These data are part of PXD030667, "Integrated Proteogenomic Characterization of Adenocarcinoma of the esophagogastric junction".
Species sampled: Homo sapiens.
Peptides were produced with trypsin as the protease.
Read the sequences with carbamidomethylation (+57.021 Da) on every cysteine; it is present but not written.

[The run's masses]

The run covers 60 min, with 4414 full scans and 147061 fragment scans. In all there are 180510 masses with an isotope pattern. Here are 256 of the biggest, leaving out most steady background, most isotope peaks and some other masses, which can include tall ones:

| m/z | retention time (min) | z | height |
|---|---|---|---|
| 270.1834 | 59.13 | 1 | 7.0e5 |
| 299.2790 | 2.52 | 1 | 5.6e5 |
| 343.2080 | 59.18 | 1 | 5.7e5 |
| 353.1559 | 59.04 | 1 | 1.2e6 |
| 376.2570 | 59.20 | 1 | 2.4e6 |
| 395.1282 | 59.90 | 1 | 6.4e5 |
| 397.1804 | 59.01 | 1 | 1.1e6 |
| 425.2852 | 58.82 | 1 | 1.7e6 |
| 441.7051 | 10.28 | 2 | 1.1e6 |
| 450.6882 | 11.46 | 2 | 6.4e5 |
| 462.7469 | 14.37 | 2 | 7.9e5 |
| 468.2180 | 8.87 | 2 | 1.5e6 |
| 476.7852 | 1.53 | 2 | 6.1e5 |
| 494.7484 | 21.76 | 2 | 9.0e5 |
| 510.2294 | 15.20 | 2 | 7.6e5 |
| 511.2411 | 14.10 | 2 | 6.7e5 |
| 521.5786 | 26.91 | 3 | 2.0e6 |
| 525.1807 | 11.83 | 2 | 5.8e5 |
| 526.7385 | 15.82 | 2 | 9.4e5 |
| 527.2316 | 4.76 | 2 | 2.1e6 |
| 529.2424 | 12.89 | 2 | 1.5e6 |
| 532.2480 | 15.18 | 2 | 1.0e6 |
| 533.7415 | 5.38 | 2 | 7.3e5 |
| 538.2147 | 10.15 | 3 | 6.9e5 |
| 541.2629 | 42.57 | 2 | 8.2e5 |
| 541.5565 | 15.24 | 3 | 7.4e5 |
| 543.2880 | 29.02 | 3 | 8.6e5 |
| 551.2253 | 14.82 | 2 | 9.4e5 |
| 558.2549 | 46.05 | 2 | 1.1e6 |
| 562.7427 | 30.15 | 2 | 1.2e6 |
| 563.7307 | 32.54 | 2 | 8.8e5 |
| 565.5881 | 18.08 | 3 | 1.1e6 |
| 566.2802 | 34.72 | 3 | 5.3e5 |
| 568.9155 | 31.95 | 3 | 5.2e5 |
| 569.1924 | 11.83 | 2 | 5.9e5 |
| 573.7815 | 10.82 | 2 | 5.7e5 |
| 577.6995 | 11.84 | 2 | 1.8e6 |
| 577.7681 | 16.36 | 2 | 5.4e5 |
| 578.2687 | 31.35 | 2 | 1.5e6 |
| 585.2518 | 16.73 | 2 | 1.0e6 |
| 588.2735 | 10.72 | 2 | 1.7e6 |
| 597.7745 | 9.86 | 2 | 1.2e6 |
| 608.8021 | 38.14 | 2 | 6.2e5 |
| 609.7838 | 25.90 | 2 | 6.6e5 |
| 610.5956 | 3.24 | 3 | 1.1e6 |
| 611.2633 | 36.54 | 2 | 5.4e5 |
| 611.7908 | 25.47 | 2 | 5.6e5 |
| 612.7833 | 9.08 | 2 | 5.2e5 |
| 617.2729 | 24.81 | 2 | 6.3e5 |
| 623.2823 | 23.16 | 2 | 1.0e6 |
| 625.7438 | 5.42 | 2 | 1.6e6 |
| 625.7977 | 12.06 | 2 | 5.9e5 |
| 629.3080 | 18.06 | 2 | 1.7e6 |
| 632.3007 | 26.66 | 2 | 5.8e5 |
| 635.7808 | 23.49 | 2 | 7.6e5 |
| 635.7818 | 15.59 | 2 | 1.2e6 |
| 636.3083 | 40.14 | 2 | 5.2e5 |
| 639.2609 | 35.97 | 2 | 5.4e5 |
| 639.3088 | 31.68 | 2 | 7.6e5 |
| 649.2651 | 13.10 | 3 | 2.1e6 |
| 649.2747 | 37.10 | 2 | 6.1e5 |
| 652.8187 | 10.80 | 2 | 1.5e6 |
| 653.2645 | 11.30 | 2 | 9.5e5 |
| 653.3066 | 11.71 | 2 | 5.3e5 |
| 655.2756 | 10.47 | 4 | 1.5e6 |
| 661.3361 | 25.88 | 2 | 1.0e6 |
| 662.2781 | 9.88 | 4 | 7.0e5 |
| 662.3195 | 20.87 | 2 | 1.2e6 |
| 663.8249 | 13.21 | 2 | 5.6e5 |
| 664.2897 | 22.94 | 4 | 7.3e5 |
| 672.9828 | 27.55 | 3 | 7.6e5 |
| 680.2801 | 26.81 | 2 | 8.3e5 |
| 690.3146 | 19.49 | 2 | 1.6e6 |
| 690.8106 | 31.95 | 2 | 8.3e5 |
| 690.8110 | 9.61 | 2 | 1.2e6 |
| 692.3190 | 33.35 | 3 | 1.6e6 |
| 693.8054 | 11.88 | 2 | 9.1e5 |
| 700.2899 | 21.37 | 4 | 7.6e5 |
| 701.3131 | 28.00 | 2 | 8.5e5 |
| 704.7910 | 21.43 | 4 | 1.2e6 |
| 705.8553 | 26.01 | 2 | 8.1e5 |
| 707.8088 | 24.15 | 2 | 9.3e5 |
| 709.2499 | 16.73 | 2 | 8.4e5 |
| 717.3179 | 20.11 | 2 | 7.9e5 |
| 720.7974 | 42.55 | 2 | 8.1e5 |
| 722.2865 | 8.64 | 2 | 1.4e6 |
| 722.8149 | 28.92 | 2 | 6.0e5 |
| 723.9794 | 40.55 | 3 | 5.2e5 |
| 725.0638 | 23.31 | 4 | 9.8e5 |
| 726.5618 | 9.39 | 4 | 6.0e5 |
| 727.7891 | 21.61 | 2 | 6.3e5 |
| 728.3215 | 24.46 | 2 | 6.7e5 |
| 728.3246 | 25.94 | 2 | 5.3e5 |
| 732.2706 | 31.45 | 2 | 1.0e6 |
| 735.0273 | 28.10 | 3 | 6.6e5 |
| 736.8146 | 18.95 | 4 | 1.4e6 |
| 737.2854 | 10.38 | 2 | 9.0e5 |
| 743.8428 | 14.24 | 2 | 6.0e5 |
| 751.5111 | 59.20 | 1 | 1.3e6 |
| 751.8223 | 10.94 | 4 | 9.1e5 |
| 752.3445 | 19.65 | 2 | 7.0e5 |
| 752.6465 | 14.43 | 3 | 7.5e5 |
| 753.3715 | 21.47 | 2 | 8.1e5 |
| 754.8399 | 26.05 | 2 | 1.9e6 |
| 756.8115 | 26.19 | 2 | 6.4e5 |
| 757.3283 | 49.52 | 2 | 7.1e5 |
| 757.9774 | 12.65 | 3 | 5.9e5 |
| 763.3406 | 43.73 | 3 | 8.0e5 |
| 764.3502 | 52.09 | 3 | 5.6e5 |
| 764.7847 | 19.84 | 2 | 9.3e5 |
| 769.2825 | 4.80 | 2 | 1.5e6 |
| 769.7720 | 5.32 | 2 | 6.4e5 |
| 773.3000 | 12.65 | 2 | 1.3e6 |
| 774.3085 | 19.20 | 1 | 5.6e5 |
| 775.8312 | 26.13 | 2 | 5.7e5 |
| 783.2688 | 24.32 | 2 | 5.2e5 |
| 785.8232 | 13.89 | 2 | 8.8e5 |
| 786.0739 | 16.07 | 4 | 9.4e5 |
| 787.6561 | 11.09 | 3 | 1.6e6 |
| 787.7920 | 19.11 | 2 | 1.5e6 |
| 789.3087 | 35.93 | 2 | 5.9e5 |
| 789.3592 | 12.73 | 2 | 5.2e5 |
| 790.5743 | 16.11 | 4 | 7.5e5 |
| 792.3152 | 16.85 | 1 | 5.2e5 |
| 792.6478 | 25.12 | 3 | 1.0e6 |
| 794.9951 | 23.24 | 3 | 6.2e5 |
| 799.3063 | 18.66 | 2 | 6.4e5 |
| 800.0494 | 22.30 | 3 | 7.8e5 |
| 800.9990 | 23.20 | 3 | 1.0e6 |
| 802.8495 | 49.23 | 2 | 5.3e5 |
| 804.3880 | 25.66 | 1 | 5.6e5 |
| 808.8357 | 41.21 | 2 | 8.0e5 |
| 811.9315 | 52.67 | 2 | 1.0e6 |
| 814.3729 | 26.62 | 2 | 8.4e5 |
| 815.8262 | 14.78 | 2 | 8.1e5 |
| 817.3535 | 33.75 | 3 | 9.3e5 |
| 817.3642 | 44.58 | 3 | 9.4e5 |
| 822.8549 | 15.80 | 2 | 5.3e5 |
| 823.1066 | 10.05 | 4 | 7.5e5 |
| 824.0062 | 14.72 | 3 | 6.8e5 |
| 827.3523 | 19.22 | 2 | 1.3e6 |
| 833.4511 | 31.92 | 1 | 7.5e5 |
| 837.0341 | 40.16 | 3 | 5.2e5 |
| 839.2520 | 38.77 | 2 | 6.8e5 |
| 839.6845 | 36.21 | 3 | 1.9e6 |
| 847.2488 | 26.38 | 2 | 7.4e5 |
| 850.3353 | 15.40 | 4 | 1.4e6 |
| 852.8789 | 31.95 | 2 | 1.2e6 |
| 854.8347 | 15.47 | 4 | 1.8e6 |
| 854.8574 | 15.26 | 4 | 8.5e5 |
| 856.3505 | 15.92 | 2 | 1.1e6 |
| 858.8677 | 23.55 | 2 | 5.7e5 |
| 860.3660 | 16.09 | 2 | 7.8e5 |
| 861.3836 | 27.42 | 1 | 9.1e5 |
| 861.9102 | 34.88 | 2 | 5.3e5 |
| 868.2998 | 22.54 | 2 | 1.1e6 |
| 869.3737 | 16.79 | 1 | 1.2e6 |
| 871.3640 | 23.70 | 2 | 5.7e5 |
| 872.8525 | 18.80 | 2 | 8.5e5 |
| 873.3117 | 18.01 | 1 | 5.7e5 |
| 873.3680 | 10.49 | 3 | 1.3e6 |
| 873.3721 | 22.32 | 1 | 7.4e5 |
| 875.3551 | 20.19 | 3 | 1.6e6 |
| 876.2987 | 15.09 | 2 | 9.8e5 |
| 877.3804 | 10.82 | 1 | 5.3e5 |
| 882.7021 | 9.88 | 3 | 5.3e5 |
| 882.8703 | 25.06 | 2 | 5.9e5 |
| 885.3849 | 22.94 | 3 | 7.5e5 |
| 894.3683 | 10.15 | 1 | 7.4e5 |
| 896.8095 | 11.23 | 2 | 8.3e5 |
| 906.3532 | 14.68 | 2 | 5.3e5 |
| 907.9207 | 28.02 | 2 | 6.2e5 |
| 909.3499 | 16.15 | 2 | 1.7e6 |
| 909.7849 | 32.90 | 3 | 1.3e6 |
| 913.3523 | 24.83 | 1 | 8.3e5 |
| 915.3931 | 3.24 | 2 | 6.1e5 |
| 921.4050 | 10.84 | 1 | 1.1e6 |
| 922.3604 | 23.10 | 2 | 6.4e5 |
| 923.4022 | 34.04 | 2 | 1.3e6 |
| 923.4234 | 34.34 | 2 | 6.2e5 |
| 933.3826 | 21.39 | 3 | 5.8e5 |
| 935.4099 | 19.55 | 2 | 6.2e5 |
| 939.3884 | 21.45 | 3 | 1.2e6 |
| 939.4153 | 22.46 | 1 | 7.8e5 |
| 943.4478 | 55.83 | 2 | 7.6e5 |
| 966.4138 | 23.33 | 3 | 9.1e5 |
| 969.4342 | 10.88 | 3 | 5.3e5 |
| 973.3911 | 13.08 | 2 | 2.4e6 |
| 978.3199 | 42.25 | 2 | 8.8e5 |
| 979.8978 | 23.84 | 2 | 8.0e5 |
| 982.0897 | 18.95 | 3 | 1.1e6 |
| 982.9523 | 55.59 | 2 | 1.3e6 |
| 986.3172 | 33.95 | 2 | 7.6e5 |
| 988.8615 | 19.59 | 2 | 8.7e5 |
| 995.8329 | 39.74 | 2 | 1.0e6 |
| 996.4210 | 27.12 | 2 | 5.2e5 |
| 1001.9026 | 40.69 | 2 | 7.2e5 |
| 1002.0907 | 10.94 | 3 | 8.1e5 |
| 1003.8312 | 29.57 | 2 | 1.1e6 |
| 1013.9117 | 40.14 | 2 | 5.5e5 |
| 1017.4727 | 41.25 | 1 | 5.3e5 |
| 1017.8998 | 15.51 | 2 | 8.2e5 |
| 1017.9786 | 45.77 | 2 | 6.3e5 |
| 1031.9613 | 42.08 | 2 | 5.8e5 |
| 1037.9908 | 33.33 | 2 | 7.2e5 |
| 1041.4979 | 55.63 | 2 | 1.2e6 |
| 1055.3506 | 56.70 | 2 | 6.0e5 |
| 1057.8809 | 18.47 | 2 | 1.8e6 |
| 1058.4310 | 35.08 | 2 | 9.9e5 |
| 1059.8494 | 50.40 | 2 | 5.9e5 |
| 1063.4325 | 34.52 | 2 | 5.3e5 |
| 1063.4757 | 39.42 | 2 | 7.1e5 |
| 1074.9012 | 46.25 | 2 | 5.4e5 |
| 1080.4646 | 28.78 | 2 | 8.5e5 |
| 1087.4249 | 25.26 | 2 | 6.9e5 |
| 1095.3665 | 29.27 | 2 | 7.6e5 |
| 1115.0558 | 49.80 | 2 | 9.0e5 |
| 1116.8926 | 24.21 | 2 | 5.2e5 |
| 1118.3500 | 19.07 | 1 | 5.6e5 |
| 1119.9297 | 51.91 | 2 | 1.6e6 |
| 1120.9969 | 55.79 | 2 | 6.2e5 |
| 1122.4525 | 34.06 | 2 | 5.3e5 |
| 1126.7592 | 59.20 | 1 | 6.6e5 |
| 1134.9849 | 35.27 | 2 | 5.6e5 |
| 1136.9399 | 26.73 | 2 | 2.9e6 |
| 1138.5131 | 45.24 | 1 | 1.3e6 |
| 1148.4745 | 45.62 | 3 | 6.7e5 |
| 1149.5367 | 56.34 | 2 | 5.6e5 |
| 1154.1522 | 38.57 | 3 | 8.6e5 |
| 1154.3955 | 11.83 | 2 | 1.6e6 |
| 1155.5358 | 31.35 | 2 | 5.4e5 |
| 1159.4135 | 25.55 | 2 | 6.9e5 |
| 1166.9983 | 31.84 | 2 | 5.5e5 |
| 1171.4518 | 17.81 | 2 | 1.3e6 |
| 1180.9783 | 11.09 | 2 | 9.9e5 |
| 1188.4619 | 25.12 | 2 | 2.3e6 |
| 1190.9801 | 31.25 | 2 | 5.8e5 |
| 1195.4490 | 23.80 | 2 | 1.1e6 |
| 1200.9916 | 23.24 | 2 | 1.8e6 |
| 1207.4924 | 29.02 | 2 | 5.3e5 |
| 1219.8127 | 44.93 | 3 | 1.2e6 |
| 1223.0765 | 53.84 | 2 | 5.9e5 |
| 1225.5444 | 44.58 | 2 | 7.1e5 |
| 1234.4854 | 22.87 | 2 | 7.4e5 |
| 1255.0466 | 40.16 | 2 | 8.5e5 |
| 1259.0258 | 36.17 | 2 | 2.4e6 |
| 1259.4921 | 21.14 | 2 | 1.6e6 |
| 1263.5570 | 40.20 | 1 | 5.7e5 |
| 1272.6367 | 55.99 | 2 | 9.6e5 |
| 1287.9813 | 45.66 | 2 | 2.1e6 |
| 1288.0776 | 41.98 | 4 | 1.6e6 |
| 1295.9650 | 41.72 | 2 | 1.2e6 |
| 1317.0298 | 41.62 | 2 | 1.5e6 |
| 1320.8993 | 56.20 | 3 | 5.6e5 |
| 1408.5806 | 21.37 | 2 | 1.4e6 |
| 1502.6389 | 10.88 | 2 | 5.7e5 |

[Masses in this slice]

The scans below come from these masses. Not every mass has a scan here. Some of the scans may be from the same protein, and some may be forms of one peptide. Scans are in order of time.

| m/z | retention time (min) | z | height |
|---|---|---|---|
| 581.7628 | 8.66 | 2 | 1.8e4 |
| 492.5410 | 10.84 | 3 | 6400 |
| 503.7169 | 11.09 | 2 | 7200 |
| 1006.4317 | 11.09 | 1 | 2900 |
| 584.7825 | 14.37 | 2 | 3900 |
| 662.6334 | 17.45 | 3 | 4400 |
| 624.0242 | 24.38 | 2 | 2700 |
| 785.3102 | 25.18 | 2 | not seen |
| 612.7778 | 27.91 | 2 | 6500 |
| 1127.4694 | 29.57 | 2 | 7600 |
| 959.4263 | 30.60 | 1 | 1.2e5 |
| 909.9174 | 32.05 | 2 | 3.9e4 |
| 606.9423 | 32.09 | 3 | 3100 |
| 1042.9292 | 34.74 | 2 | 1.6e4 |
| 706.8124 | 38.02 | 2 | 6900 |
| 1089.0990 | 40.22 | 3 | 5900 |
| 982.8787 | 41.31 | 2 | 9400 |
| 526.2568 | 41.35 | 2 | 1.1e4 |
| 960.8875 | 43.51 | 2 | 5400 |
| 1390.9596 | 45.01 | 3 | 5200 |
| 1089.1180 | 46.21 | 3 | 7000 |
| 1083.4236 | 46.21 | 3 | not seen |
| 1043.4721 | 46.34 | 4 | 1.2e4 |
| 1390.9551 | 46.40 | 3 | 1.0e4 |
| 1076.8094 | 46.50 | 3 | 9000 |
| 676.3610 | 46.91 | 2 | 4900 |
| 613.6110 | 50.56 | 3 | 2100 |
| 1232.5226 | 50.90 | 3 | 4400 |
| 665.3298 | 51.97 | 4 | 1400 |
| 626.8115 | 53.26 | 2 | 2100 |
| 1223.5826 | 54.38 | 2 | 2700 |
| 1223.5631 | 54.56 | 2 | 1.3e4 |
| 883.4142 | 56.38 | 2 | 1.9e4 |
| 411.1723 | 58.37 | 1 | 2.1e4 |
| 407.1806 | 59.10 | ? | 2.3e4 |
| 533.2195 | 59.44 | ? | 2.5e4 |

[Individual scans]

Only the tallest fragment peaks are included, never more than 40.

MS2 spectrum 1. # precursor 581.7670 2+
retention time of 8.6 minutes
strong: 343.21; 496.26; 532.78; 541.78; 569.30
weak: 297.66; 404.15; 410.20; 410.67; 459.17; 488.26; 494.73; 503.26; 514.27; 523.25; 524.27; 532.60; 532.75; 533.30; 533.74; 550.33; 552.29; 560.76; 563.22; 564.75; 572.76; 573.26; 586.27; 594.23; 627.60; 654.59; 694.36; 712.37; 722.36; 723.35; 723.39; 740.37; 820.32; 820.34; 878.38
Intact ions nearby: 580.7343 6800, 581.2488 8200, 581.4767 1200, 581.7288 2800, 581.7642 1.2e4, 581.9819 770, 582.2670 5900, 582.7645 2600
Shortlist:
1) RGAAAS(+79.97)PEPAR: 0.90
Explained peaks: 343.21 [y3] | 569.30 [y5] | 878.38 [y8] | 594.23 [b6] | 820.34 [b8] | 410.67 [b8(2+)] | 496.26 [b6-98] | 722.36 [b8-98] | 410.20 [b9-98(2+)] | 532.78 [p-98(2+)] | 572.76 [p-18(2+)] | 573.26 [p-17(2+)]

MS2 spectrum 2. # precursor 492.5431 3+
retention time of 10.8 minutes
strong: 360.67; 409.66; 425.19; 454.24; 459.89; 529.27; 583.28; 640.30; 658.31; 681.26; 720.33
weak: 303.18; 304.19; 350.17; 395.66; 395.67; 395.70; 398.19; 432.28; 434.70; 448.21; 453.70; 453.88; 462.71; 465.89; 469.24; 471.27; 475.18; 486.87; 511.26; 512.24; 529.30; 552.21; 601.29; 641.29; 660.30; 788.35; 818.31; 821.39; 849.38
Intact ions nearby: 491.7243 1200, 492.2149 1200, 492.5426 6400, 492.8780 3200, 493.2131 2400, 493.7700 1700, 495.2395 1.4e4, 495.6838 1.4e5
Shortlist:
1) RLS(+79.97)DEHEPEQR: 0.99
Explained peaks: 303.18 [y2] | 529.27 [y4] | 658.31 [y5] | 398.19 [y6(2+)] | 462.71 [y7(2+)] | 552.21 [b4] | 681.26 [b5] | 818.31 [b6] | 409.66 [b6(2+)] | 511.26 [y4-18] | 512.24 [y4-17] | 640.30 [y5-18] | 641.29 [y5-17] | 453.70 [y7-18(2+)] | 454.24 [b4-98] | 583.28 [b5-98] | 720.33 [b6-98] | 360.67 [b6-98(2+)] | 849.38 [b7-98] | 425.19 [b7-98(2+)] | 459.89 [p-98(3+)] | 486.87 [p-17(3+)]

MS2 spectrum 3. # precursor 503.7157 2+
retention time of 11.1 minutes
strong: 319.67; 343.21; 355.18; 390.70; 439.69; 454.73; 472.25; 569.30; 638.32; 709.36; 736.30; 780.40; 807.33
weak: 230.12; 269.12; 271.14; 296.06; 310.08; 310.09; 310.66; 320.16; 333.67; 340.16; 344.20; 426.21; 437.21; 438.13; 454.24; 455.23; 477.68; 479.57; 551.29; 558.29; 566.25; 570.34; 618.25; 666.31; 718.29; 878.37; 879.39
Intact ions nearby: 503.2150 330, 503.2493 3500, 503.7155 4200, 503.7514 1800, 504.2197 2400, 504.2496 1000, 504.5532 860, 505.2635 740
Relative to scan 1, the neutral mass is about 156.10 Da lighter. The peaks in common include that scan's y3, y5 and y8. Moved by the same mass: that scan's b6 to 438.13 (b5 here).
Shortlist:
1) GAAAS(+79.97)PEPAR: 0.99
Explained peaks: 343.21 [y3] | 472.25 [y4] | 569.30 [y5] | 736.30 [y6] | 807.33 [y7] | 878.37 [y8] | 439.69 [y8(2+)] | 271.14 [b4] | 438.13 [b5] | 454.24 [y4-18] | 455.23 [y4-17] | 551.29 [y5-18] | 638.32 [y6-98] | 718.29 [y6-18] | 319.67 [y6-98(2+)] | 709.36 [y7-98] | 355.18 [y7-98(2+)] | 780.40 [y8-98] | 390.70 [y8-98(2+)] | 340.16 [b5-98] | 566.25 [b7-98] | 454.73 [p-98(2+)] | 310.08 [int. AAS(+79.97)]

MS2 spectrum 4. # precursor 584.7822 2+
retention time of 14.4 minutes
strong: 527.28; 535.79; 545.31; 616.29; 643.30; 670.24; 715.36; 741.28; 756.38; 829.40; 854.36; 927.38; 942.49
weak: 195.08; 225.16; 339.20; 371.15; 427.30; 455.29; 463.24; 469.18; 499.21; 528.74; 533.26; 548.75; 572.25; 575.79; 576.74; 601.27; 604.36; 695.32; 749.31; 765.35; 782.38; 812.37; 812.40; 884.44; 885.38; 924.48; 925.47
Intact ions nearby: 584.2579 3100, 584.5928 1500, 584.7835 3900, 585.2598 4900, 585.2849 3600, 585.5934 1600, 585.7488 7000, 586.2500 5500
Shortlist:
1) KLNVT(+79.97)EQEK: 0.99
Explained peaks: 533.26 [y4] | 927.38 [y7] | 455.29 [b4] | 765.35 [b6] | 616.29 [y5-98] | 715.36 [y6-98] | 829.40 [y7-98] | 942.49 [y8-98] | 225.16 [b2-17] | 339.20 [b3-17] | 924.48 [b8-98] | 427.30 [a4] | 535.79 [p-98(2+)] | 575.79 [p-18(2+)]

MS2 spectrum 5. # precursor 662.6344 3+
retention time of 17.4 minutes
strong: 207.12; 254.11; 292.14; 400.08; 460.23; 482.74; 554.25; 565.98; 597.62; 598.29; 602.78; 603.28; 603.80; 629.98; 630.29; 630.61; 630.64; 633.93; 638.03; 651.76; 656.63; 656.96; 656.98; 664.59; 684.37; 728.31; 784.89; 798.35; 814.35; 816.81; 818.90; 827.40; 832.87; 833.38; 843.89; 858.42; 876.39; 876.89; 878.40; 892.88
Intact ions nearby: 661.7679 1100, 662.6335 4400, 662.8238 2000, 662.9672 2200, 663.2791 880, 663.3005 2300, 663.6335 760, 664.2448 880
Shortlist:
1) PHSPLHGHTGNS(+79.97)PLDSPR: 0.60
Explained peaks: 684.37 [y6] | 832.87 [y15(2+)] | 876.39 [y16(2+)] | 482.74 [b9(2+)] | 651.76 [b12(2+)] | 814.35 [b15(2+)] | 827.40 [y16-98(2+)] | 602.78 [b12-98(2+)] | 207.12 [a2] | 629.98 [p-98(3+)] | 656.63 [p-18(3+)] | 656.96 [p-17(3+)] | 876.89 [y16(2+)+i]

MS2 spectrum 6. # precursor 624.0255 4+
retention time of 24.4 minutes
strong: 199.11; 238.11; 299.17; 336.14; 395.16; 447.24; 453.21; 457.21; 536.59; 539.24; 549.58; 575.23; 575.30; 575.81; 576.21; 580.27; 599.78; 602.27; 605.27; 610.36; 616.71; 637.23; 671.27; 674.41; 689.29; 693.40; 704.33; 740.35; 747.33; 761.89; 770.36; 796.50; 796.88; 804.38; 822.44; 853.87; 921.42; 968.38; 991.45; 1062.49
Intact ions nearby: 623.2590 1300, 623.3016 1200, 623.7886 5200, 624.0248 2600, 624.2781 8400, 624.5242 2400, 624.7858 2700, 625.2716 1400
Shortlist:
1) HFSTESVPDEEGRQS(+79.97)PAMRPR: 0.75
Explained peaks: 747.33 [y12(2+)] | 602.27 [b5] | 689.29 [b6] | 804.38 [y14-98(2+)] | 671.27 [b6-18] | 336.14 [b6-18(2+)] | 770.36 [b7-18] | 1062.49 [b19-98(2+)]

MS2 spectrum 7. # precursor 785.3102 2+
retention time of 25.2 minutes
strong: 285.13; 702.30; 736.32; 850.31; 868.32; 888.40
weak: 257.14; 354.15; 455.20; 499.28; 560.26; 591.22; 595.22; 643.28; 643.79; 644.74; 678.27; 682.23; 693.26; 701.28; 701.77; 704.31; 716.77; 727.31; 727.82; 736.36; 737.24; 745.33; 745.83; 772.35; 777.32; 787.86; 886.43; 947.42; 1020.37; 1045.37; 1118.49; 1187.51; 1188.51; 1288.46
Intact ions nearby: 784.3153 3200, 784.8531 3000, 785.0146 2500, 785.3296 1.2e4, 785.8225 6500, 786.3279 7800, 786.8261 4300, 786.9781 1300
Shortlist:
1) HFS(+79.97)TESVPDEEGR: 0.95
Explained peaks: 702.30 [y6] | 888.40 [y8] | 1118.49 [y10] | 285.13 [b2] | 868.32 [b7] | 1187.51 [y11-98] | 455.20 [b4-98] | 850.31 [b7-18] | 257.14 [a2] | 736.32 [p-98(2+)] | 1188.51 [y11-98+i]

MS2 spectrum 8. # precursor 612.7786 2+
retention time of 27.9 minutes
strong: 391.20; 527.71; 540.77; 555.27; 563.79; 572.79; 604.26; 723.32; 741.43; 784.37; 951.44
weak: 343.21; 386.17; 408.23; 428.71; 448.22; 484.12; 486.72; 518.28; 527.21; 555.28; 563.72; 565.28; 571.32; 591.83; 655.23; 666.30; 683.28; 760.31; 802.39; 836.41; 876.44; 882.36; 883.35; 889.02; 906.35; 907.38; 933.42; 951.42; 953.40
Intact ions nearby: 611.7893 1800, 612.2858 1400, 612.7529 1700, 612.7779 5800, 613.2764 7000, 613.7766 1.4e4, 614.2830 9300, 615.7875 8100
Shortlist:
1) RCS(+79.97)GLLDAPR: 0.90
Explained peaks: 343.21 [y3] | 571.32 [y5] | 741.43 [y7] | 882.36 [b7] | 953.40 [b8] | 386.17 [b3-98] | 784.37 [b7-98] | 563.79 [p-98(2+)] | 604.26 [p-17(2+)]

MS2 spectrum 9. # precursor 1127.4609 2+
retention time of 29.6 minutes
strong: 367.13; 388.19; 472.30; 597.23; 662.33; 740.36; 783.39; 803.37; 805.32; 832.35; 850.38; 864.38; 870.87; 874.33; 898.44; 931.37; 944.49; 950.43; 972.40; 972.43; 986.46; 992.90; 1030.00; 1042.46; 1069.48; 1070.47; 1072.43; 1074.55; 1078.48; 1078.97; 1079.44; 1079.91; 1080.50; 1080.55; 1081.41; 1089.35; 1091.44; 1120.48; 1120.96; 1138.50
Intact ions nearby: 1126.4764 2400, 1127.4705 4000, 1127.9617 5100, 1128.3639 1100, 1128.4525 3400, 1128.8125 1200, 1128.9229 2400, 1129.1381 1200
Shortlist: not identified

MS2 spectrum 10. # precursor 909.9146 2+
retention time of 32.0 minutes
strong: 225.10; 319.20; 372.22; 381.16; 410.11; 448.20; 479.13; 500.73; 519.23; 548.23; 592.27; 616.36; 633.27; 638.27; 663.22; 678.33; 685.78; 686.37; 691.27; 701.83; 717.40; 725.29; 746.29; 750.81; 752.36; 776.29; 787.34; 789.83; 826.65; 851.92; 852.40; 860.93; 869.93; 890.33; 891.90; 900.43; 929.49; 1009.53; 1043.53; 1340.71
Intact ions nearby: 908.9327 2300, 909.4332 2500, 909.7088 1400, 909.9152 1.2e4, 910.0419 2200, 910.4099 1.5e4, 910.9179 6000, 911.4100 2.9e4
Shortlist:
1) SHSS(+79.97)PSLNPDTSPITAK: 0.75
2) SHS(+79.97)SPSLNPDTSPITAK: 0.20
Explained peaks (best match): 319.20 [y3] | 616.36 [y6] | 717.40 [y7] | 929.49 [y9] | 1043.53 [y10] | 1340.71 [y13] | 225.10 [b2] | 479.13 [b4] | 663.22 [b6] | 776.29 [b7] | 890.33 [b8] | 750.81 [b14(2+)] | 381.16 [b4-98] | 678.33 [b7-98] | 701.83 [b14-98(2+)] | 752.36 [b15-98(2+)] | 860.93 [p-98(2+)]

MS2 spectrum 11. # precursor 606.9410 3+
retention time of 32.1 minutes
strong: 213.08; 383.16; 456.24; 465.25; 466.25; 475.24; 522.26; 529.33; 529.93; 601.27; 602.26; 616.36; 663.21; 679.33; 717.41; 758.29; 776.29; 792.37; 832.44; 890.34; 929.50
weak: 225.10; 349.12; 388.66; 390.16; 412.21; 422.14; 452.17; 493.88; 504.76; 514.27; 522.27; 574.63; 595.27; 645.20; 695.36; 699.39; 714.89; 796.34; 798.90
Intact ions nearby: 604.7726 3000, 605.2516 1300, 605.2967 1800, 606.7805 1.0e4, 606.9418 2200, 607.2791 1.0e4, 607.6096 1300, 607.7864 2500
Shortlist:
1) SHSS(+79.97)PSLNPDTSPITAK: 0.70
2) SHS(+79.97)SPSLNPDTSPITAK: 0.25
Explained peaks (best match): 529.33 [y5] | 616.36 [y6] | 717.41 [y7] | 832.44 [y8] | 929.50 [y9] | 465.25 [y9(2+)] | 522.27 [y10(2+)] | 225.10 [b2] | 663.21 [b6] | 776.29 [b7] | 388.66 [b7(2+)] | 890.34 [b8] | 699.39 [y7-18] | 456.24 [y9-18(2+)] | 645.20 [b6-18] | 758.29 [b7-18] | 792.37 [b8-98] | 601.27 [p-17(3+)] | 412.21 [int. PSLN]

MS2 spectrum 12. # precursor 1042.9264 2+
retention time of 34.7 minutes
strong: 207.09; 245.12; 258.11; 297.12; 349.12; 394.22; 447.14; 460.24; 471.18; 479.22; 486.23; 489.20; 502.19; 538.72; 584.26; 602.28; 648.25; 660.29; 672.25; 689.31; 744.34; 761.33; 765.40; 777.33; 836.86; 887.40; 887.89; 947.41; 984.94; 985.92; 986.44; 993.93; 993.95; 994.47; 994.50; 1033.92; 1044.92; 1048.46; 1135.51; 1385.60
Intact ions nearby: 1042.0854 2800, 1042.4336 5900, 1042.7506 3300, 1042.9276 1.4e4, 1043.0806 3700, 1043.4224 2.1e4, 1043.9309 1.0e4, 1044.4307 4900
Shortlist:
1) S(+79.97)GSTSSLSYSTWTSSHSDK: 0.65
2) SGS(+79.97)TSSLSYSTWTSSHSDK: 0.25
3) SGSTSS(+79.97)LSYSTWTSSHSDK: 0.05
Explained peaks (best match): 486.23 [y4] | 660.29 [y6] | 761.33 [y7] | 947.41 [y8] | 1048.46 [y9] | 1135.51 [y10] | 1385.60 [y12] | 836.86 [y15(2+)] | 887.40 [y16(2+)] | 245.12 [y2-17] | 489.20 [b6-98] | 602.28 [b7-98] | 689.31 [b8-98] | 993.93 [p-98(2+)] | 1033.92 [p-18(2+)]

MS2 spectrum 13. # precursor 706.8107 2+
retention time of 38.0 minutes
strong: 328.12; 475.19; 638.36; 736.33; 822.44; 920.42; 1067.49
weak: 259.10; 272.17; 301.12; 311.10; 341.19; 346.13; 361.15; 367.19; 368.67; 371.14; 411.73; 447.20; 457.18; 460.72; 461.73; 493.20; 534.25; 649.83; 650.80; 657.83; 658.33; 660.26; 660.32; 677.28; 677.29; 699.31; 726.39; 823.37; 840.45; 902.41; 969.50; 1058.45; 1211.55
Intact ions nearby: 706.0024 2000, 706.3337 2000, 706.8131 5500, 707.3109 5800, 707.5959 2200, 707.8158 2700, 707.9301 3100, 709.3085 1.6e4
Shortlist:
1) NSGSFPSPSIS(+79.97)PR: 0.95
2) NSGSFPSPS(+79.97)ISPR: 0.05
Explained peaks (best match): 272.17 [y2] | 736.33 [y6] | 368.67 [y6(2+)] | 823.37 [y7] | 920.42 [y8] | 460.72 [y8(2+)] | 1067.49 [y9] | 534.25 [y9(2+)] | 1211.55 [y11] | 259.10 [b3] | 346.13 [b4] | 493.20 [b5] | 677.29 [b7] | 341.19 [y3-98] | 638.36 [y6-98] | 822.44 [y8-98] | 902.41 [y8-18] | 411.73 [y8-98(2+)] | 969.50 [y9-98] | 328.12 [b4-18] | 475.19 [b5-18] | 660.26 [b7-17] | 657.83 [p-98(2+)]

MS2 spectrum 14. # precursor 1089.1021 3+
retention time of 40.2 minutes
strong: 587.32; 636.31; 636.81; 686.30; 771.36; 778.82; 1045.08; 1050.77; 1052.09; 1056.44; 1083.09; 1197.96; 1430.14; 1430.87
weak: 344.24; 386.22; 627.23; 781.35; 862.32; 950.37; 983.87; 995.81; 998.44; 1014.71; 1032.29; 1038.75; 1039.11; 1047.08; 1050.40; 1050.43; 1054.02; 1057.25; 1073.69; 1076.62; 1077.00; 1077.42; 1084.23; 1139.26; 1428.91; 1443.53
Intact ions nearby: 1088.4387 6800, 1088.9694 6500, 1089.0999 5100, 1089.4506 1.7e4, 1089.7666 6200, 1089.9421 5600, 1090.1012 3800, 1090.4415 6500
Shortlist:
1) QEEEQDLDGEKGPSS(+79.97)EGPEEEDGEGFSFK: 0.25
2) QEEEQDLDGEKGPS(+79.97)SEGPEEEDGEGFSFK: 0.20
3) QEEEQDLDGEKGPSSEGPEEEDGEGFS(+79.97)FK: 0.15
Explained peaks (best match): 771.36 [y7] | 778.82 [y14(2+)] | 862.32 [y15(2+)] | 627.23 [b5-17] | 1056.44 [p-98(3+)] | 1083.09 [p-18(3+)]

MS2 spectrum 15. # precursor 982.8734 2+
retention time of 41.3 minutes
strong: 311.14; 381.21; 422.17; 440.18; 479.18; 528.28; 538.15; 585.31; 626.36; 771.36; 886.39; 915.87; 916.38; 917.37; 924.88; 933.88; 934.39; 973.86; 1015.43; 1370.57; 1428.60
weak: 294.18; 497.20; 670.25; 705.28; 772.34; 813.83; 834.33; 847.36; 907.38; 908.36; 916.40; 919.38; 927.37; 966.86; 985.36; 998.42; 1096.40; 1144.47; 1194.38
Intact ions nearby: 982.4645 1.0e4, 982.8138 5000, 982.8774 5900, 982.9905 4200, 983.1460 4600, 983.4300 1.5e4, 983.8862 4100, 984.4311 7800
Shortlist:
1) GPSS(+79.97)EGPEEEDGEGFSFK: 0.50
2) GPS(+79.97)SEGPEEEDGEGFSFK: 0.50
Explained peaks (best match): 381.21 [y3] | 528.28 [y4] | 585.31 [y5] | 771.36 [y7] | 886.39 [y8] | 1015.43 [y9] | 1144.47 [y10] | 1370.57 [y12] | 538.15 [b5] | 1194.38 [b11] | 311.14 [b4-98] | 440.18 [b5-98] | 497.20 [b6-98] | 1096.40 [b11-98] | 933.88 [p-98(2+)] | 973.86 [p-18(2+)] | 934.39 [p-98(2+)+i]

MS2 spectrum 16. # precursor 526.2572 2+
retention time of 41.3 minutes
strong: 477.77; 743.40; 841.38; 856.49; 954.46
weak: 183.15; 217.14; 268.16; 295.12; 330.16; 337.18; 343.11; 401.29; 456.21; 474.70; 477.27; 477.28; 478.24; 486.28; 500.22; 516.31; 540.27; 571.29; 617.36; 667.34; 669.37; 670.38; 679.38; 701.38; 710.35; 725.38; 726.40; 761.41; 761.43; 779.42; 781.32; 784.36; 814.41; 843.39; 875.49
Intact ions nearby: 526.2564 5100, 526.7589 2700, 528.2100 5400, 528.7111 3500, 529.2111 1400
Shortlist:
1) PIGS(+79.97)TDLLR: 0.98
Explained peaks: 401.29 [y3] | 516.31 [y4] | 617.36 [y5] | 784.36 [y6] | 841.38 [y7] | 954.46 [y8] | 268.16 [b3] | 743.40 [y7-98] | 856.49 [y8-98] | 337.18 [b4-98] | 779.42 [b8-98] | 183.15 [a2] | 477.27 [p-98(2+)] | 477.77 [p-98(2+)+i]

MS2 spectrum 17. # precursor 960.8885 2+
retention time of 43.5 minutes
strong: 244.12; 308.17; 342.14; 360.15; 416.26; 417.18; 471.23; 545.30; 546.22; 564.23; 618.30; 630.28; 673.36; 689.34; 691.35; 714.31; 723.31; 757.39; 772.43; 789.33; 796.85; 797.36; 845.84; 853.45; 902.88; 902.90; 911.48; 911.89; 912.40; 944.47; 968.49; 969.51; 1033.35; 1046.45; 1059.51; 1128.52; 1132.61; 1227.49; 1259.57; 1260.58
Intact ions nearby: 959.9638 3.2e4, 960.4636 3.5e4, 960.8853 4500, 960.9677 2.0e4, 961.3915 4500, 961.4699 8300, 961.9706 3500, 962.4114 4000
Shortlist:
1) ETFGEMS(+79.97)DGDVQEQLR: 0.99
Explained peaks: 416.26 [y3] | 545.30 [y4] | 673.36 [y5] | 772.43 [y6] | 944.47 [y8] | 1059.51 [y9] | 845.84 [y14(2+)] | 564.23 [b5] | 1128.52 [y10-98] | 1259.57 [y11-98] | 630.28 [y11-98(2+)] | 723.31 [y13-98(2+)] | 796.85 [y14-98(2+)] | 360.15 [b3-18] | 417.18 [b4-18] | 546.22 [b5-18] | 911.89 [p-98(2+)] | 797.36 [y14-98(2+)+i]

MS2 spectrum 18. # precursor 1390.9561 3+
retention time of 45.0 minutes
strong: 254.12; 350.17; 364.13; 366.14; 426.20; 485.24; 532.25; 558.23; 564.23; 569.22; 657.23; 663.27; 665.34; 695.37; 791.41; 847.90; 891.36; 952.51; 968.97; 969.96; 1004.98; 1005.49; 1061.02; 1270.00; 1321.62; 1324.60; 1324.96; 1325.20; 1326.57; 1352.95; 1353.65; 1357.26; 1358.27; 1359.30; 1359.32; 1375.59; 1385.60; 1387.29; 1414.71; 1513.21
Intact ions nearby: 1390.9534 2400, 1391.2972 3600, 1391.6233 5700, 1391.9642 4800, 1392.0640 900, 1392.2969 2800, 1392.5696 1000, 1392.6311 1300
Shortlist:
1) AQPSS(+79.97)PLEGQAEGVETTGSQEAPGGGHSPSPPDQQPIYFR: 0.40
2) AQPS(+79.97)SPLEGQAEGVETTGSQEAPGGGHSPSPPDQQPIYFR: 0.10
Explained peaks (best match): 695.37 [y5] | 968.97 [y18(2+)] | 1513.21 [y29(2+)] | 1324.60 [y38(3+)] | 665.34 [y11-18(2+)]

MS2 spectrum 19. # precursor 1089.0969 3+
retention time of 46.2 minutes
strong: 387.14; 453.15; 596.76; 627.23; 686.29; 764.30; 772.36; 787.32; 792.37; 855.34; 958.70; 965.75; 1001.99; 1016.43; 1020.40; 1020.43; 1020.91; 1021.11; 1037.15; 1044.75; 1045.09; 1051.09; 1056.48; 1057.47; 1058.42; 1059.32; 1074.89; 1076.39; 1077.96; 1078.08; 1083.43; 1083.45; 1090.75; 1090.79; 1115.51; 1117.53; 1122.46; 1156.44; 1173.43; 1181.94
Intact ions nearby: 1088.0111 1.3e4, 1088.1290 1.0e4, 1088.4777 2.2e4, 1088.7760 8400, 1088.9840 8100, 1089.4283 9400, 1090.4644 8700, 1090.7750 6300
Shortlist:
1) QEEEQDLDGEKGPSSEGPEEEDGEGFS(+79.97)FK: 0.55
Explained peaks: 627.23 [b5-17] | 855.34 [b7-17] | 1156.44 [b10-17] | 1083.43 [p-17(3+)]

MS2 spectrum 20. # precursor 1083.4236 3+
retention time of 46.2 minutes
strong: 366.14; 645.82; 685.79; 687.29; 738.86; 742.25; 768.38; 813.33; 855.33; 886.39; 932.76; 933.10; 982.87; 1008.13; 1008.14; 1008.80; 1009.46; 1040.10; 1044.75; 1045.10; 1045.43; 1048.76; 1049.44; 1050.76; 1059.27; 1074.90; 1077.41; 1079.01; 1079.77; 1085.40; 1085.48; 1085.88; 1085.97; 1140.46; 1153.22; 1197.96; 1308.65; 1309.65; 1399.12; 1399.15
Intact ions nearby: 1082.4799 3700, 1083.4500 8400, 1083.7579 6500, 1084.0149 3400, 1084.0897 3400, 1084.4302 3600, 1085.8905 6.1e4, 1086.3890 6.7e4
Shortlist:
1) (-17.03)-QEEEQDLDGEKGPSS(+79.97)EGPEEEDGEGFSFK: 0.40
2) (-17.03)-QEEEQDLDGEKGPS(+79.97)SEGPEEEDGEGFSFK: 0.20
Explained peaks (best match): 886.39 [y8] | 685.79 [y12(2+)] | 982.87 [y18(2+)] | 742.25 [b6] | 855.33 [b7] | 813.33 [y15-98(2+)] | 1050.76 [p-98(3+)] | 1077.41 [p-18(3+)]

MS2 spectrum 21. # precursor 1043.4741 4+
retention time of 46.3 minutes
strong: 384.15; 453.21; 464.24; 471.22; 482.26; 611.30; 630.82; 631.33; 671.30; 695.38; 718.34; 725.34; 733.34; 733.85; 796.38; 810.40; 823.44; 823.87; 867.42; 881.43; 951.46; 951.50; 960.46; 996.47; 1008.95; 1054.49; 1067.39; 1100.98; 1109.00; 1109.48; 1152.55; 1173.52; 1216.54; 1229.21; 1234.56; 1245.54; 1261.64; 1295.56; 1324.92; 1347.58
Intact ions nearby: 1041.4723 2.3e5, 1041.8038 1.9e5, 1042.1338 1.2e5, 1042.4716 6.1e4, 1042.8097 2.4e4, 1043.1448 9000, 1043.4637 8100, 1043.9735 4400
Shortlist:
1) AQPSSPLEGQAEGVETTGSQEAPGGGHSPS(+79.97)PPDQQPIYFR: 0.45
2) AQPSSPLEGQAEGVETTGSQEAPGGGHS(+79.97)PSPPDQQPIYFR: 0.40
Explained peaks (best match): 695.38 [y5] | 823.44 [y6] | 951.50 [y7] | 630.82 [y10(2+)] | 1008.95 [y18(2+)] | 1109.00 [y20(2+)] | 1216.54 [y22(2+)] | 1295.56 [y24(2+)] | 471.22 [b5] | 810.40 [b8] | 867.42 [b9] | 453.21 [b5-18] | 1234.56 [b13-18] | 482.26 [int. PSSPL] | 611.30 [int. PSSPLE]

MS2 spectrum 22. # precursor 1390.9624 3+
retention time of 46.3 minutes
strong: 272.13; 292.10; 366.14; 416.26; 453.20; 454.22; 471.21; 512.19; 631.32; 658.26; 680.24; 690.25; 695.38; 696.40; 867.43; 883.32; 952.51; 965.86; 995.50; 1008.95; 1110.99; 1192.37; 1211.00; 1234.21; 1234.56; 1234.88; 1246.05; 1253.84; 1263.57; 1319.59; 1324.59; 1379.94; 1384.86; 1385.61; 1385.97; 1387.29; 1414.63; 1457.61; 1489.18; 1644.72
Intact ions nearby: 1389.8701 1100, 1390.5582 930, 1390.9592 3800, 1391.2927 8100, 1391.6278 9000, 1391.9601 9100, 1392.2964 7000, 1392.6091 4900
Shortlist:
1) AQPSSPLEGQAEGVETTGSQEAPGGGHSPS(+79.97)PPDQQPIYFR: 0.35
2) AQPSSPLEGQAEGVETTGSQEAPGGGHS(+79.97)PSPPDQQPIYFR: 0.25
Explained peaks (best match): 695.38 [y5] | 1008.95 [y18(2+)] | 471.21 [b5] | 867.43 [b9] | 995.50 [y19-98(2+)] | 453.20 [b5-18] | 1234.56 [b13-18]

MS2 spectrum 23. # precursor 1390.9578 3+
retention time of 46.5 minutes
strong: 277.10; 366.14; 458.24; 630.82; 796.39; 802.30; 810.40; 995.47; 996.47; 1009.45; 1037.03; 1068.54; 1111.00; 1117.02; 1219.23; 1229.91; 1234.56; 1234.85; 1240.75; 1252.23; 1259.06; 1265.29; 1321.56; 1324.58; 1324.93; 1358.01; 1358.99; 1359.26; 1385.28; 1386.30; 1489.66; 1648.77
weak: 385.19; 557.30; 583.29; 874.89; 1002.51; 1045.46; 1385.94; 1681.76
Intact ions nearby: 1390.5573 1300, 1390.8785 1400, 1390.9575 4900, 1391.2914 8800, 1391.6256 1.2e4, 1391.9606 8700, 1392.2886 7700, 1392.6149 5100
Shortlist:
1) AQPSSPLEGQAEGVETTGSQEAPGGGHS(+79.97)PSPPDQQPIYFR: 0.35
2) AQPSSPLEGQAEGVETTGSQEAPGGGHSPS(+79.97)PPDQQPIYFR: 0.25
Explained peaks (best match): 630.82 [y10(2+)] | 874.89 [y14(2+)] | 810.40 [b8] | 995.47 [b10] | 1234.56 [b13-18] | 1385.28 [p-17(3+)] | 996.47 [b10+i]

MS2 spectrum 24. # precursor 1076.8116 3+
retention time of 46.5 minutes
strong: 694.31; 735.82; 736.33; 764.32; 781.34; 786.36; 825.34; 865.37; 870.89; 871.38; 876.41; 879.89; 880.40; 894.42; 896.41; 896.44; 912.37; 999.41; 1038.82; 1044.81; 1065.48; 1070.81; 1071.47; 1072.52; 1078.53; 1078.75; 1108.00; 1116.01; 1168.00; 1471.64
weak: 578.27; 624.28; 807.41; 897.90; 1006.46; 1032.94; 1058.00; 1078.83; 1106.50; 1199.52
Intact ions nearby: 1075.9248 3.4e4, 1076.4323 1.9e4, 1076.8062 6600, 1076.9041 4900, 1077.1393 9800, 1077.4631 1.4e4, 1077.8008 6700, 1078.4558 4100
Shortlist:
1) RWS(+79.97)LASLPSSGYGTNTPSSTVSSSCSSQEK: 0.80
2) RWSLAS(+79.97)LPSSGYGTNTPSSTVSSSCSSQEK: 0.10
Explained peaks (best match): 578.27 [y5] | 825.34 [y7] | 912.37 [y8] | 999.41 [y9] | 1199.52 [y11] | 735.82 [y14(2+)] | 786.36 [y15(2+)] | 1168.00 [y23(2+)] | 694.31 [b5] | 781.34 [b6] | 894.42 [b7] | 879.89 [b16(2+)] | 764.32 [b6-17] | 876.41 [b7-18] | 870.89 [b16-18(2+)] | 871.38 [b16-17(2+)] | 1006.46 [b19-18(2+)] | 1106.50 [b21-18(2+)] | 1070.81 [p-18(3+)] | 880.40 [b16(2+)+i]

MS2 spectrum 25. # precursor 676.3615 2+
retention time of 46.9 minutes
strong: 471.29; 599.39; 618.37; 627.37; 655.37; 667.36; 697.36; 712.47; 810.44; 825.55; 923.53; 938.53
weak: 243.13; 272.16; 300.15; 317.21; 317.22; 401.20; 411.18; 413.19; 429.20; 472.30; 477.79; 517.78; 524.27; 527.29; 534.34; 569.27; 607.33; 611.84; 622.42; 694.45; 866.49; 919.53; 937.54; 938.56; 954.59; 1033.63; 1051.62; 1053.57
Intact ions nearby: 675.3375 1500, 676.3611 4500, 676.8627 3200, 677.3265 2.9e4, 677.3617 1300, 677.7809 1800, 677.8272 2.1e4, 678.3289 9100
Shortlist:
1) EGLELLKT(+79.97)AIGK: 0.99
Explained peaks: 317.21 [y3] | 569.27 [y5] | 697.36 [y6] | 810.44 [y7] | 923.53 [y8] | 611.84 [y11(2+)] | 300.15 [b3] | 429.20 [b4] | 655.37 [b6] | 471.29 [y5-98] | 599.39 [y6-98] | 712.47 [y7-98] | 825.55 [y8-98] | 954.59 [y9-98] | 517.78 [y9-18(2+)] | 534.34 [y10-98(2+)] | 411.18 [b4-18] | 524.27 [b5-18] | 866.49 [b8-98] | 937.54 [b9-98] | 272.16 [a3] | 401.20 [a4] | 627.37 [p-98(2+)] | 667.36 [p-18(2+)] | 243.13 [int. LE]

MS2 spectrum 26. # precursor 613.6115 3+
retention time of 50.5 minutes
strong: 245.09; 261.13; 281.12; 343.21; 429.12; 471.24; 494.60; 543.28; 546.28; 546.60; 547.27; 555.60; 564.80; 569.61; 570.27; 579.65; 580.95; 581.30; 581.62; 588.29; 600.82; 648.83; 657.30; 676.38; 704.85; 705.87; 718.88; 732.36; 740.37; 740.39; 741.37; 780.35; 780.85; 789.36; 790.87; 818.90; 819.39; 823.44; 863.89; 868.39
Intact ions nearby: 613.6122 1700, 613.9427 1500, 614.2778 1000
Shortlist:
1) NFS(+79.97)PNAPAHFSFVPAR: 0.90
Explained peaks: 343.21 [y3] | 676.38 [y6] | 823.44 [y7] | 564.80 [y10(2+)] | 705.87 [y13(2+)] | 789.36 [y14(2+)] | 740.37 [y14-98(2+)] | 780.35 [y14-18(2+)] | 780.85 [y14-17(2+)] | 245.09 [b2-17] | 580.95 [p-98(3+)]

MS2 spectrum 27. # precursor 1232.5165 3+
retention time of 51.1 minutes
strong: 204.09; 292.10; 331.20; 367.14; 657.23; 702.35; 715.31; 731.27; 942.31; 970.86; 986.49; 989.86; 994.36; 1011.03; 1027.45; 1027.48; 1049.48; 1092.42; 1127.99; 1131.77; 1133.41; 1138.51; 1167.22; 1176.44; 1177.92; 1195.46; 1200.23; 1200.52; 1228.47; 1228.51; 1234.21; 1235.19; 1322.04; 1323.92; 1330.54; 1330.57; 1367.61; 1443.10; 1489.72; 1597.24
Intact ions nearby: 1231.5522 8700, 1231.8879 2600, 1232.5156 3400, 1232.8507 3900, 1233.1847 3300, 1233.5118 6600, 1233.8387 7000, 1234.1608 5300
Shortlist:
1) DPLEEMAQLSSCDSPDTPETDDSIEGHGAS(+79.97)LPSK: 0.25
2) DPLEEMAQLSSCDS(+79.97)PDTPETDDSIEGHGASLPSK: 0.10
3) DPLEEMAQLSSCDSPDTPETDDS(+79.97)IEGHGASLPSK: 0.10
4) DPLEEMAQLSSCDSPDT(+79.97)PETDDSIEGHGASLPSK: 0.05
Explained peaks (best match): 331.20 [y3] | 715.31 [b6] | 1027.48 [b9]

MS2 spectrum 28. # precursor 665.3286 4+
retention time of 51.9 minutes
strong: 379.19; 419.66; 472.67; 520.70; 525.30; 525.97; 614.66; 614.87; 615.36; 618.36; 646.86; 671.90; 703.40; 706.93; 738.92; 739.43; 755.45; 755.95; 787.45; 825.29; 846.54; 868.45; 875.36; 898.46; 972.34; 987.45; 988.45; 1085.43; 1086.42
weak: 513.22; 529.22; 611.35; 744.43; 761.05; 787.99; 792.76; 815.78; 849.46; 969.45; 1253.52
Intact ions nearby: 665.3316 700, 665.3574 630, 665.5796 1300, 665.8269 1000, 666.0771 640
Shortlist:
1) DSS(+79.97)PSRDFLPALGSM(+15.99)RPPIIIHR: 0.50
2) DS(+79.97)SPSRDFLPALGSM(+15.99)RPPIIIHR: 0.20
3) DSSPS(+79.97)RDFLPALGSM(+15.99)RPPIIIHR: 0.15
Explained peaks (best match): 618.36 [y10(2+)] | 646.86 [y11(2+)] | 703.40 [y12(2+)] | 738.92 [y13(2+)] | 787.45 [y14(2+)] | 525.30 [y14(3+)] | 825.29 [b7] | 972.34 [b8] | 1085.43 [b9] | 1253.52 [b11] | 614.87 [y11-64(2+)] | 706.93 [y13-64(2+)] | 755.45 [y14-64(2+)] | 987.45 [b9-98] | 755.95 [y14-64(2+)+i]

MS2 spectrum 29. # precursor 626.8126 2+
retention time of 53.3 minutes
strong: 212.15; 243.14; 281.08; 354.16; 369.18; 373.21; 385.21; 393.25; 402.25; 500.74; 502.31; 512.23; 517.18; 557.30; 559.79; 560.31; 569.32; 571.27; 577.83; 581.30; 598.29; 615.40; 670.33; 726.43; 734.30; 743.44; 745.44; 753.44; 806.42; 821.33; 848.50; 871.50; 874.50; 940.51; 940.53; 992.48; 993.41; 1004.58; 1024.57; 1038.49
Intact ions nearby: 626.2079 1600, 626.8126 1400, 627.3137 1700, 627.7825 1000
Shortlist:
1) TLS(+79.97)QELVNLR: 0.85
2) T(+79.97)LSQELVNLR: 0.05
Explained peaks (best match): 402.25 [y3] | 743.44 [y6] | 871.50 [y7] | 1038.49 [y8] | 726.43 [y6-17] | 940.53 [y8-98] | 734.30 [b6-18] | 577.83 [p-98(2+)]

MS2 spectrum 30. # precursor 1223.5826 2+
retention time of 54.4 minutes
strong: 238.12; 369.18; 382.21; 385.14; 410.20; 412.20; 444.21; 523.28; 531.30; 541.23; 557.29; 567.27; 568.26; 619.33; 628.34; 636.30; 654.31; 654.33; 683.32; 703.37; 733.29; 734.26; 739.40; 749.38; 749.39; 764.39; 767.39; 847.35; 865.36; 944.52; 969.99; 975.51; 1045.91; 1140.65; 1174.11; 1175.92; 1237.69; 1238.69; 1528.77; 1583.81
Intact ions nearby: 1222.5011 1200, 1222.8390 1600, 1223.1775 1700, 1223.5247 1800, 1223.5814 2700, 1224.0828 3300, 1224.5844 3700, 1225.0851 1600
Shortlist:
1) LSES(+79.97)PASLPSCPPVETALINQR: 0.70
2) LS(+79.97)ESPASLPSCPPVETALINQR: 0.20
Explained peaks (best match): 944.52 [y8] | 1140.65 [y10] | 1237.69 [y11] | 975.51 [y18(2+)] | 865.36 [b8] | 567.27 [b6-98] | 654.31 [b7-98] | 734.26 [b7-18] | 767.39 [b8-98] | 847.35 [b8-18]

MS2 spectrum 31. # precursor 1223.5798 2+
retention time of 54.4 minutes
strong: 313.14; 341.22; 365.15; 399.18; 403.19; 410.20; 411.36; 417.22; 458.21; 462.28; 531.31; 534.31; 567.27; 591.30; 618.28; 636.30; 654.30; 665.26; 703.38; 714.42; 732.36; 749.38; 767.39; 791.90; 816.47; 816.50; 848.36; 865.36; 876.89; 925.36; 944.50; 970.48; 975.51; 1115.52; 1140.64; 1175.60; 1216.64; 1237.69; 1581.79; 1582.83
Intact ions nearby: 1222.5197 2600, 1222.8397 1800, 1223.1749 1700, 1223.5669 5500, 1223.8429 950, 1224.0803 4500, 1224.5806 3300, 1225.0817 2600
Shortlist:
1) LSES(+79.97)PASLPSCPPVETALINQR: 0.70
2) LS(+79.97)ESPASLPSCPPVETALINQR: 0.15
Explained peaks (best match): 417.22 [y3] | 714.42 [y6] | 944.50 [y8] | 1140.64 [y10] | 1237.69 [y11] | 1581.79 [y14] | 975.51 [y18(2+)] | 665.26 [b6] | 865.36 [b8] | 399.18 [b4-98] | 567.27 [b6-98] | 654.30 [b7-98] | 767.39 [b8-98]

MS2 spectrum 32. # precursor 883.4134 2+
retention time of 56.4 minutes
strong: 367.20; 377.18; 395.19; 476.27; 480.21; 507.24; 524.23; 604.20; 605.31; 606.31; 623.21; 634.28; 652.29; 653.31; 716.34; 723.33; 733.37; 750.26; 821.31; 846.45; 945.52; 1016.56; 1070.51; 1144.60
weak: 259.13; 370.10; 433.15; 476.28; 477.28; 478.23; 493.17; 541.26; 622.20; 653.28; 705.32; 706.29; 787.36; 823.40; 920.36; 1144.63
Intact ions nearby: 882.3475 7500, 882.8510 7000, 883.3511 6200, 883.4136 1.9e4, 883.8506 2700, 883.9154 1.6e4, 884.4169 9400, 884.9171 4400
Shortlist:
1) (-17.03)-QLS(+79.97)TEQAVLQESLEK: 0.80
2) (-17.03)-QLST(+79.97)EQAVLQESLEK: 0.20
Explained peaks (best match): 476.27 [y4] | 605.31 [y5] | 733.37 [y6] | 846.45 [y7] | 945.52 [y8] | 1016.56 [y9] | 1144.63 [y10] | 493.17 [b4] | 622.20 [b5] | 750.26 [b6] | 821.31 [b7] | 920.36 [b8] | 259.13 [y2-17] | 716.34 [y6-17] | 395.19 [b4-98] | 524.23 [b5-98] | 604.20 [b5-18] | 652.29 [b6-98] | 723.33 [b7-98]

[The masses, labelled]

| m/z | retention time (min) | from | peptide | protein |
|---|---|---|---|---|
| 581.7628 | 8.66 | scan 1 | RGAAAS(+79.97)PEPAR | MXRA7 |
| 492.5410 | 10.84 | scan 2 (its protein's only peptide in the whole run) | RLS(+79.97)DEHEPEQR | DBR1 (rests on one peptide) |
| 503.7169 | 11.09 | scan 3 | GAAAS(+79.97)PEPAR | MXRA7 |
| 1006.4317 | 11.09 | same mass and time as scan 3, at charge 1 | GAAAS(+79.97)PEPAR | MXRA7 |
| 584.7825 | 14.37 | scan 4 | KLNVT(+79.97)EQEK | ENO1 |
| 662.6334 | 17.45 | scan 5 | PHSPLHGHTGNS(+79.97)PLDSPR (uncertain) | MAST2, if the peptide is right |
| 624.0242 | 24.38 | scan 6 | HFSTESVPDEEGRQS(+79.97)PAMRPR (uncertain) | MAST2, if the peptide is right |
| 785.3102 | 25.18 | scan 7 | HFS(+79.97)TESVPDEEGR | MAST2 |
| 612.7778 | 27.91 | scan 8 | RCS(+79.97)GLLDAPR | MAST2 |
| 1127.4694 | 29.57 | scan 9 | not assigned | - |
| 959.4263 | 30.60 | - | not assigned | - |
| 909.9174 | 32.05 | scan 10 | SHSS(+79.97)PSLNPDTSPITAK (site uncertain) | PSD3 |
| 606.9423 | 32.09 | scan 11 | SHSS(+79.97)PSLNPDTSPITAK (site uncertain) | PSD3 |
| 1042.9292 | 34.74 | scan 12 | S(+79.97)GSTSSLSYSTWTSSHSDK (site uncertain) | MTUS1 |
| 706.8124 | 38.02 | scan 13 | NSGSFPSPSIS(+79.97)PR (site uncertain) | MTUS1 |
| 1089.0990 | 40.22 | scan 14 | QEEEQDLDGEKGPSS(+79.97)EGPEEEDGEGFSFK (only a guess) | MXRA7, if the peptide is right |
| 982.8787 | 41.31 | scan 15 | GPSS(+79.97)EGPEEEDGEGFSFK (site uncertain) | MXRA7 |
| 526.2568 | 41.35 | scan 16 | PIGS(+79.97)TDLLR | ATG2A |
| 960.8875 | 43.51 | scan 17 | ETFGEMS(+79.97)DGDVQEQLR | MXRA7 |
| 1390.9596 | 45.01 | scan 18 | AQPSS(+79.97)PLEGQAEGVETTGSQEAPGGGHSPSPPDQQPIYFR (only a guess) | ATG2A, if the peptide is right |
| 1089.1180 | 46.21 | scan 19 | QEEEQDLDGEKGPSSEGPEEEDGEGFS(+79.97)FK (uncertain) | MXRA7, if the peptide is right |
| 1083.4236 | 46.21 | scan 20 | (-17.03)-QEEEQDLDGEKGPSS(+79.97)EGPEEEDGEGFSFK (only a guess) | MXRA7, if the peptide is right |
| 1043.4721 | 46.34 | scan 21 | AQPSSPLEGQAEGVETTGSQEAPGGGHSPS(+79.97)PPDQQPIYFR (site uncertain) | ATG2A |
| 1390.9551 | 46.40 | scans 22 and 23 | AQPSSPLEGQAEGVETTGSQEAPGGGHSPS(+79.97)PPDQQPIYFR (only a guess) | ATG2A, if the peptide is right |
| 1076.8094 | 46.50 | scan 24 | RWS(+79.97)LASLPSSGYGTNTPSSTVSSSCSSQEK (site uncertain) | MAST2 (or a close relative) |
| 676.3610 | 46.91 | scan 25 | EGLELLKT(+79.97)AIGK | ENO1 |
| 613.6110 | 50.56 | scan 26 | NFS(+79.97)PNAPAHFSFVPAR | MAST2 |
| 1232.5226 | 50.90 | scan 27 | DPLEEMAQLSSCDSPDTPETDDSIEGHGAS(+79.97)LPSK (only a guess) | MAST2, if the peptide is right |
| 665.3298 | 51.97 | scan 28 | DSS(+79.97)PSRDFLPALGSM(+15.99)RPPIIIHR (site uncertain) | MAST2 |
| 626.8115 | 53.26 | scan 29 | TLS(+79.97)QELVNLR (site uncertain) | MTUS1 |
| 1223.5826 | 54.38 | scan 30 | LSES(+79.97)PASLPSCPPVETALINQR (site uncertain) | ATG2A |
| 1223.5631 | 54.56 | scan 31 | LSES(+79.97)PASLPSCPPVETALINQR (site uncertain) | ATG2A |
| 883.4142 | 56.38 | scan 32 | (-17.03)-QLS(+79.97)TEQAVLQESLEK (site uncertain) | MTUS1 |
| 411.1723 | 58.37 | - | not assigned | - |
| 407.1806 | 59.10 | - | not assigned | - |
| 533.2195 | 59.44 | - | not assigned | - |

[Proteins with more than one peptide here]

- Scans 1, 3, 15 and 17: 4 peptides of Matrix-remodeling-associated protein 7 (MXRA7, P84157). These scans cover residues 29-39, 125-142 and 185-200 of its 204 residues. Scans 14, 19 and 20 may belong here too.
- Scans 4 and 25: 2 peptides of Alpha-enolase (ENO1, P06733). These scans cover residues 81-89 and 222-233 of its 434 residues.
- Scans 7, 8, 24, 26 and 28: 5 peptides of Microtubule-associated serine/threonine-protein kinase 2 (MAST2, Q6P0Q8). These scans cover residues 207-222, 228-257, 276-288, 929-938 and 1087-1109 of its 1798 residues. 1 of the peptides could also come from a close relative. Scans 5, 6 and 27 may belong here too.
- Scans 12, 13, 29 and 32: 4 peptides of Microtubule-associated tumor suppressor 1 (MTUS1, Q9ULD2). These scans cover residues 197-215, 956-965, 1201-1215 and 1258-1270 of its 1270 residues.
- Scans 16, 21, 30 and 31: 3 peptides of Autophagy-related protein 2 homolog A (ATG2A, Q2TAZ0). These scans cover residues 1260-1281, 1399-1407 and 1626-1665 of its 1938 residues. Scans 18, 22 and 23 may belong here too.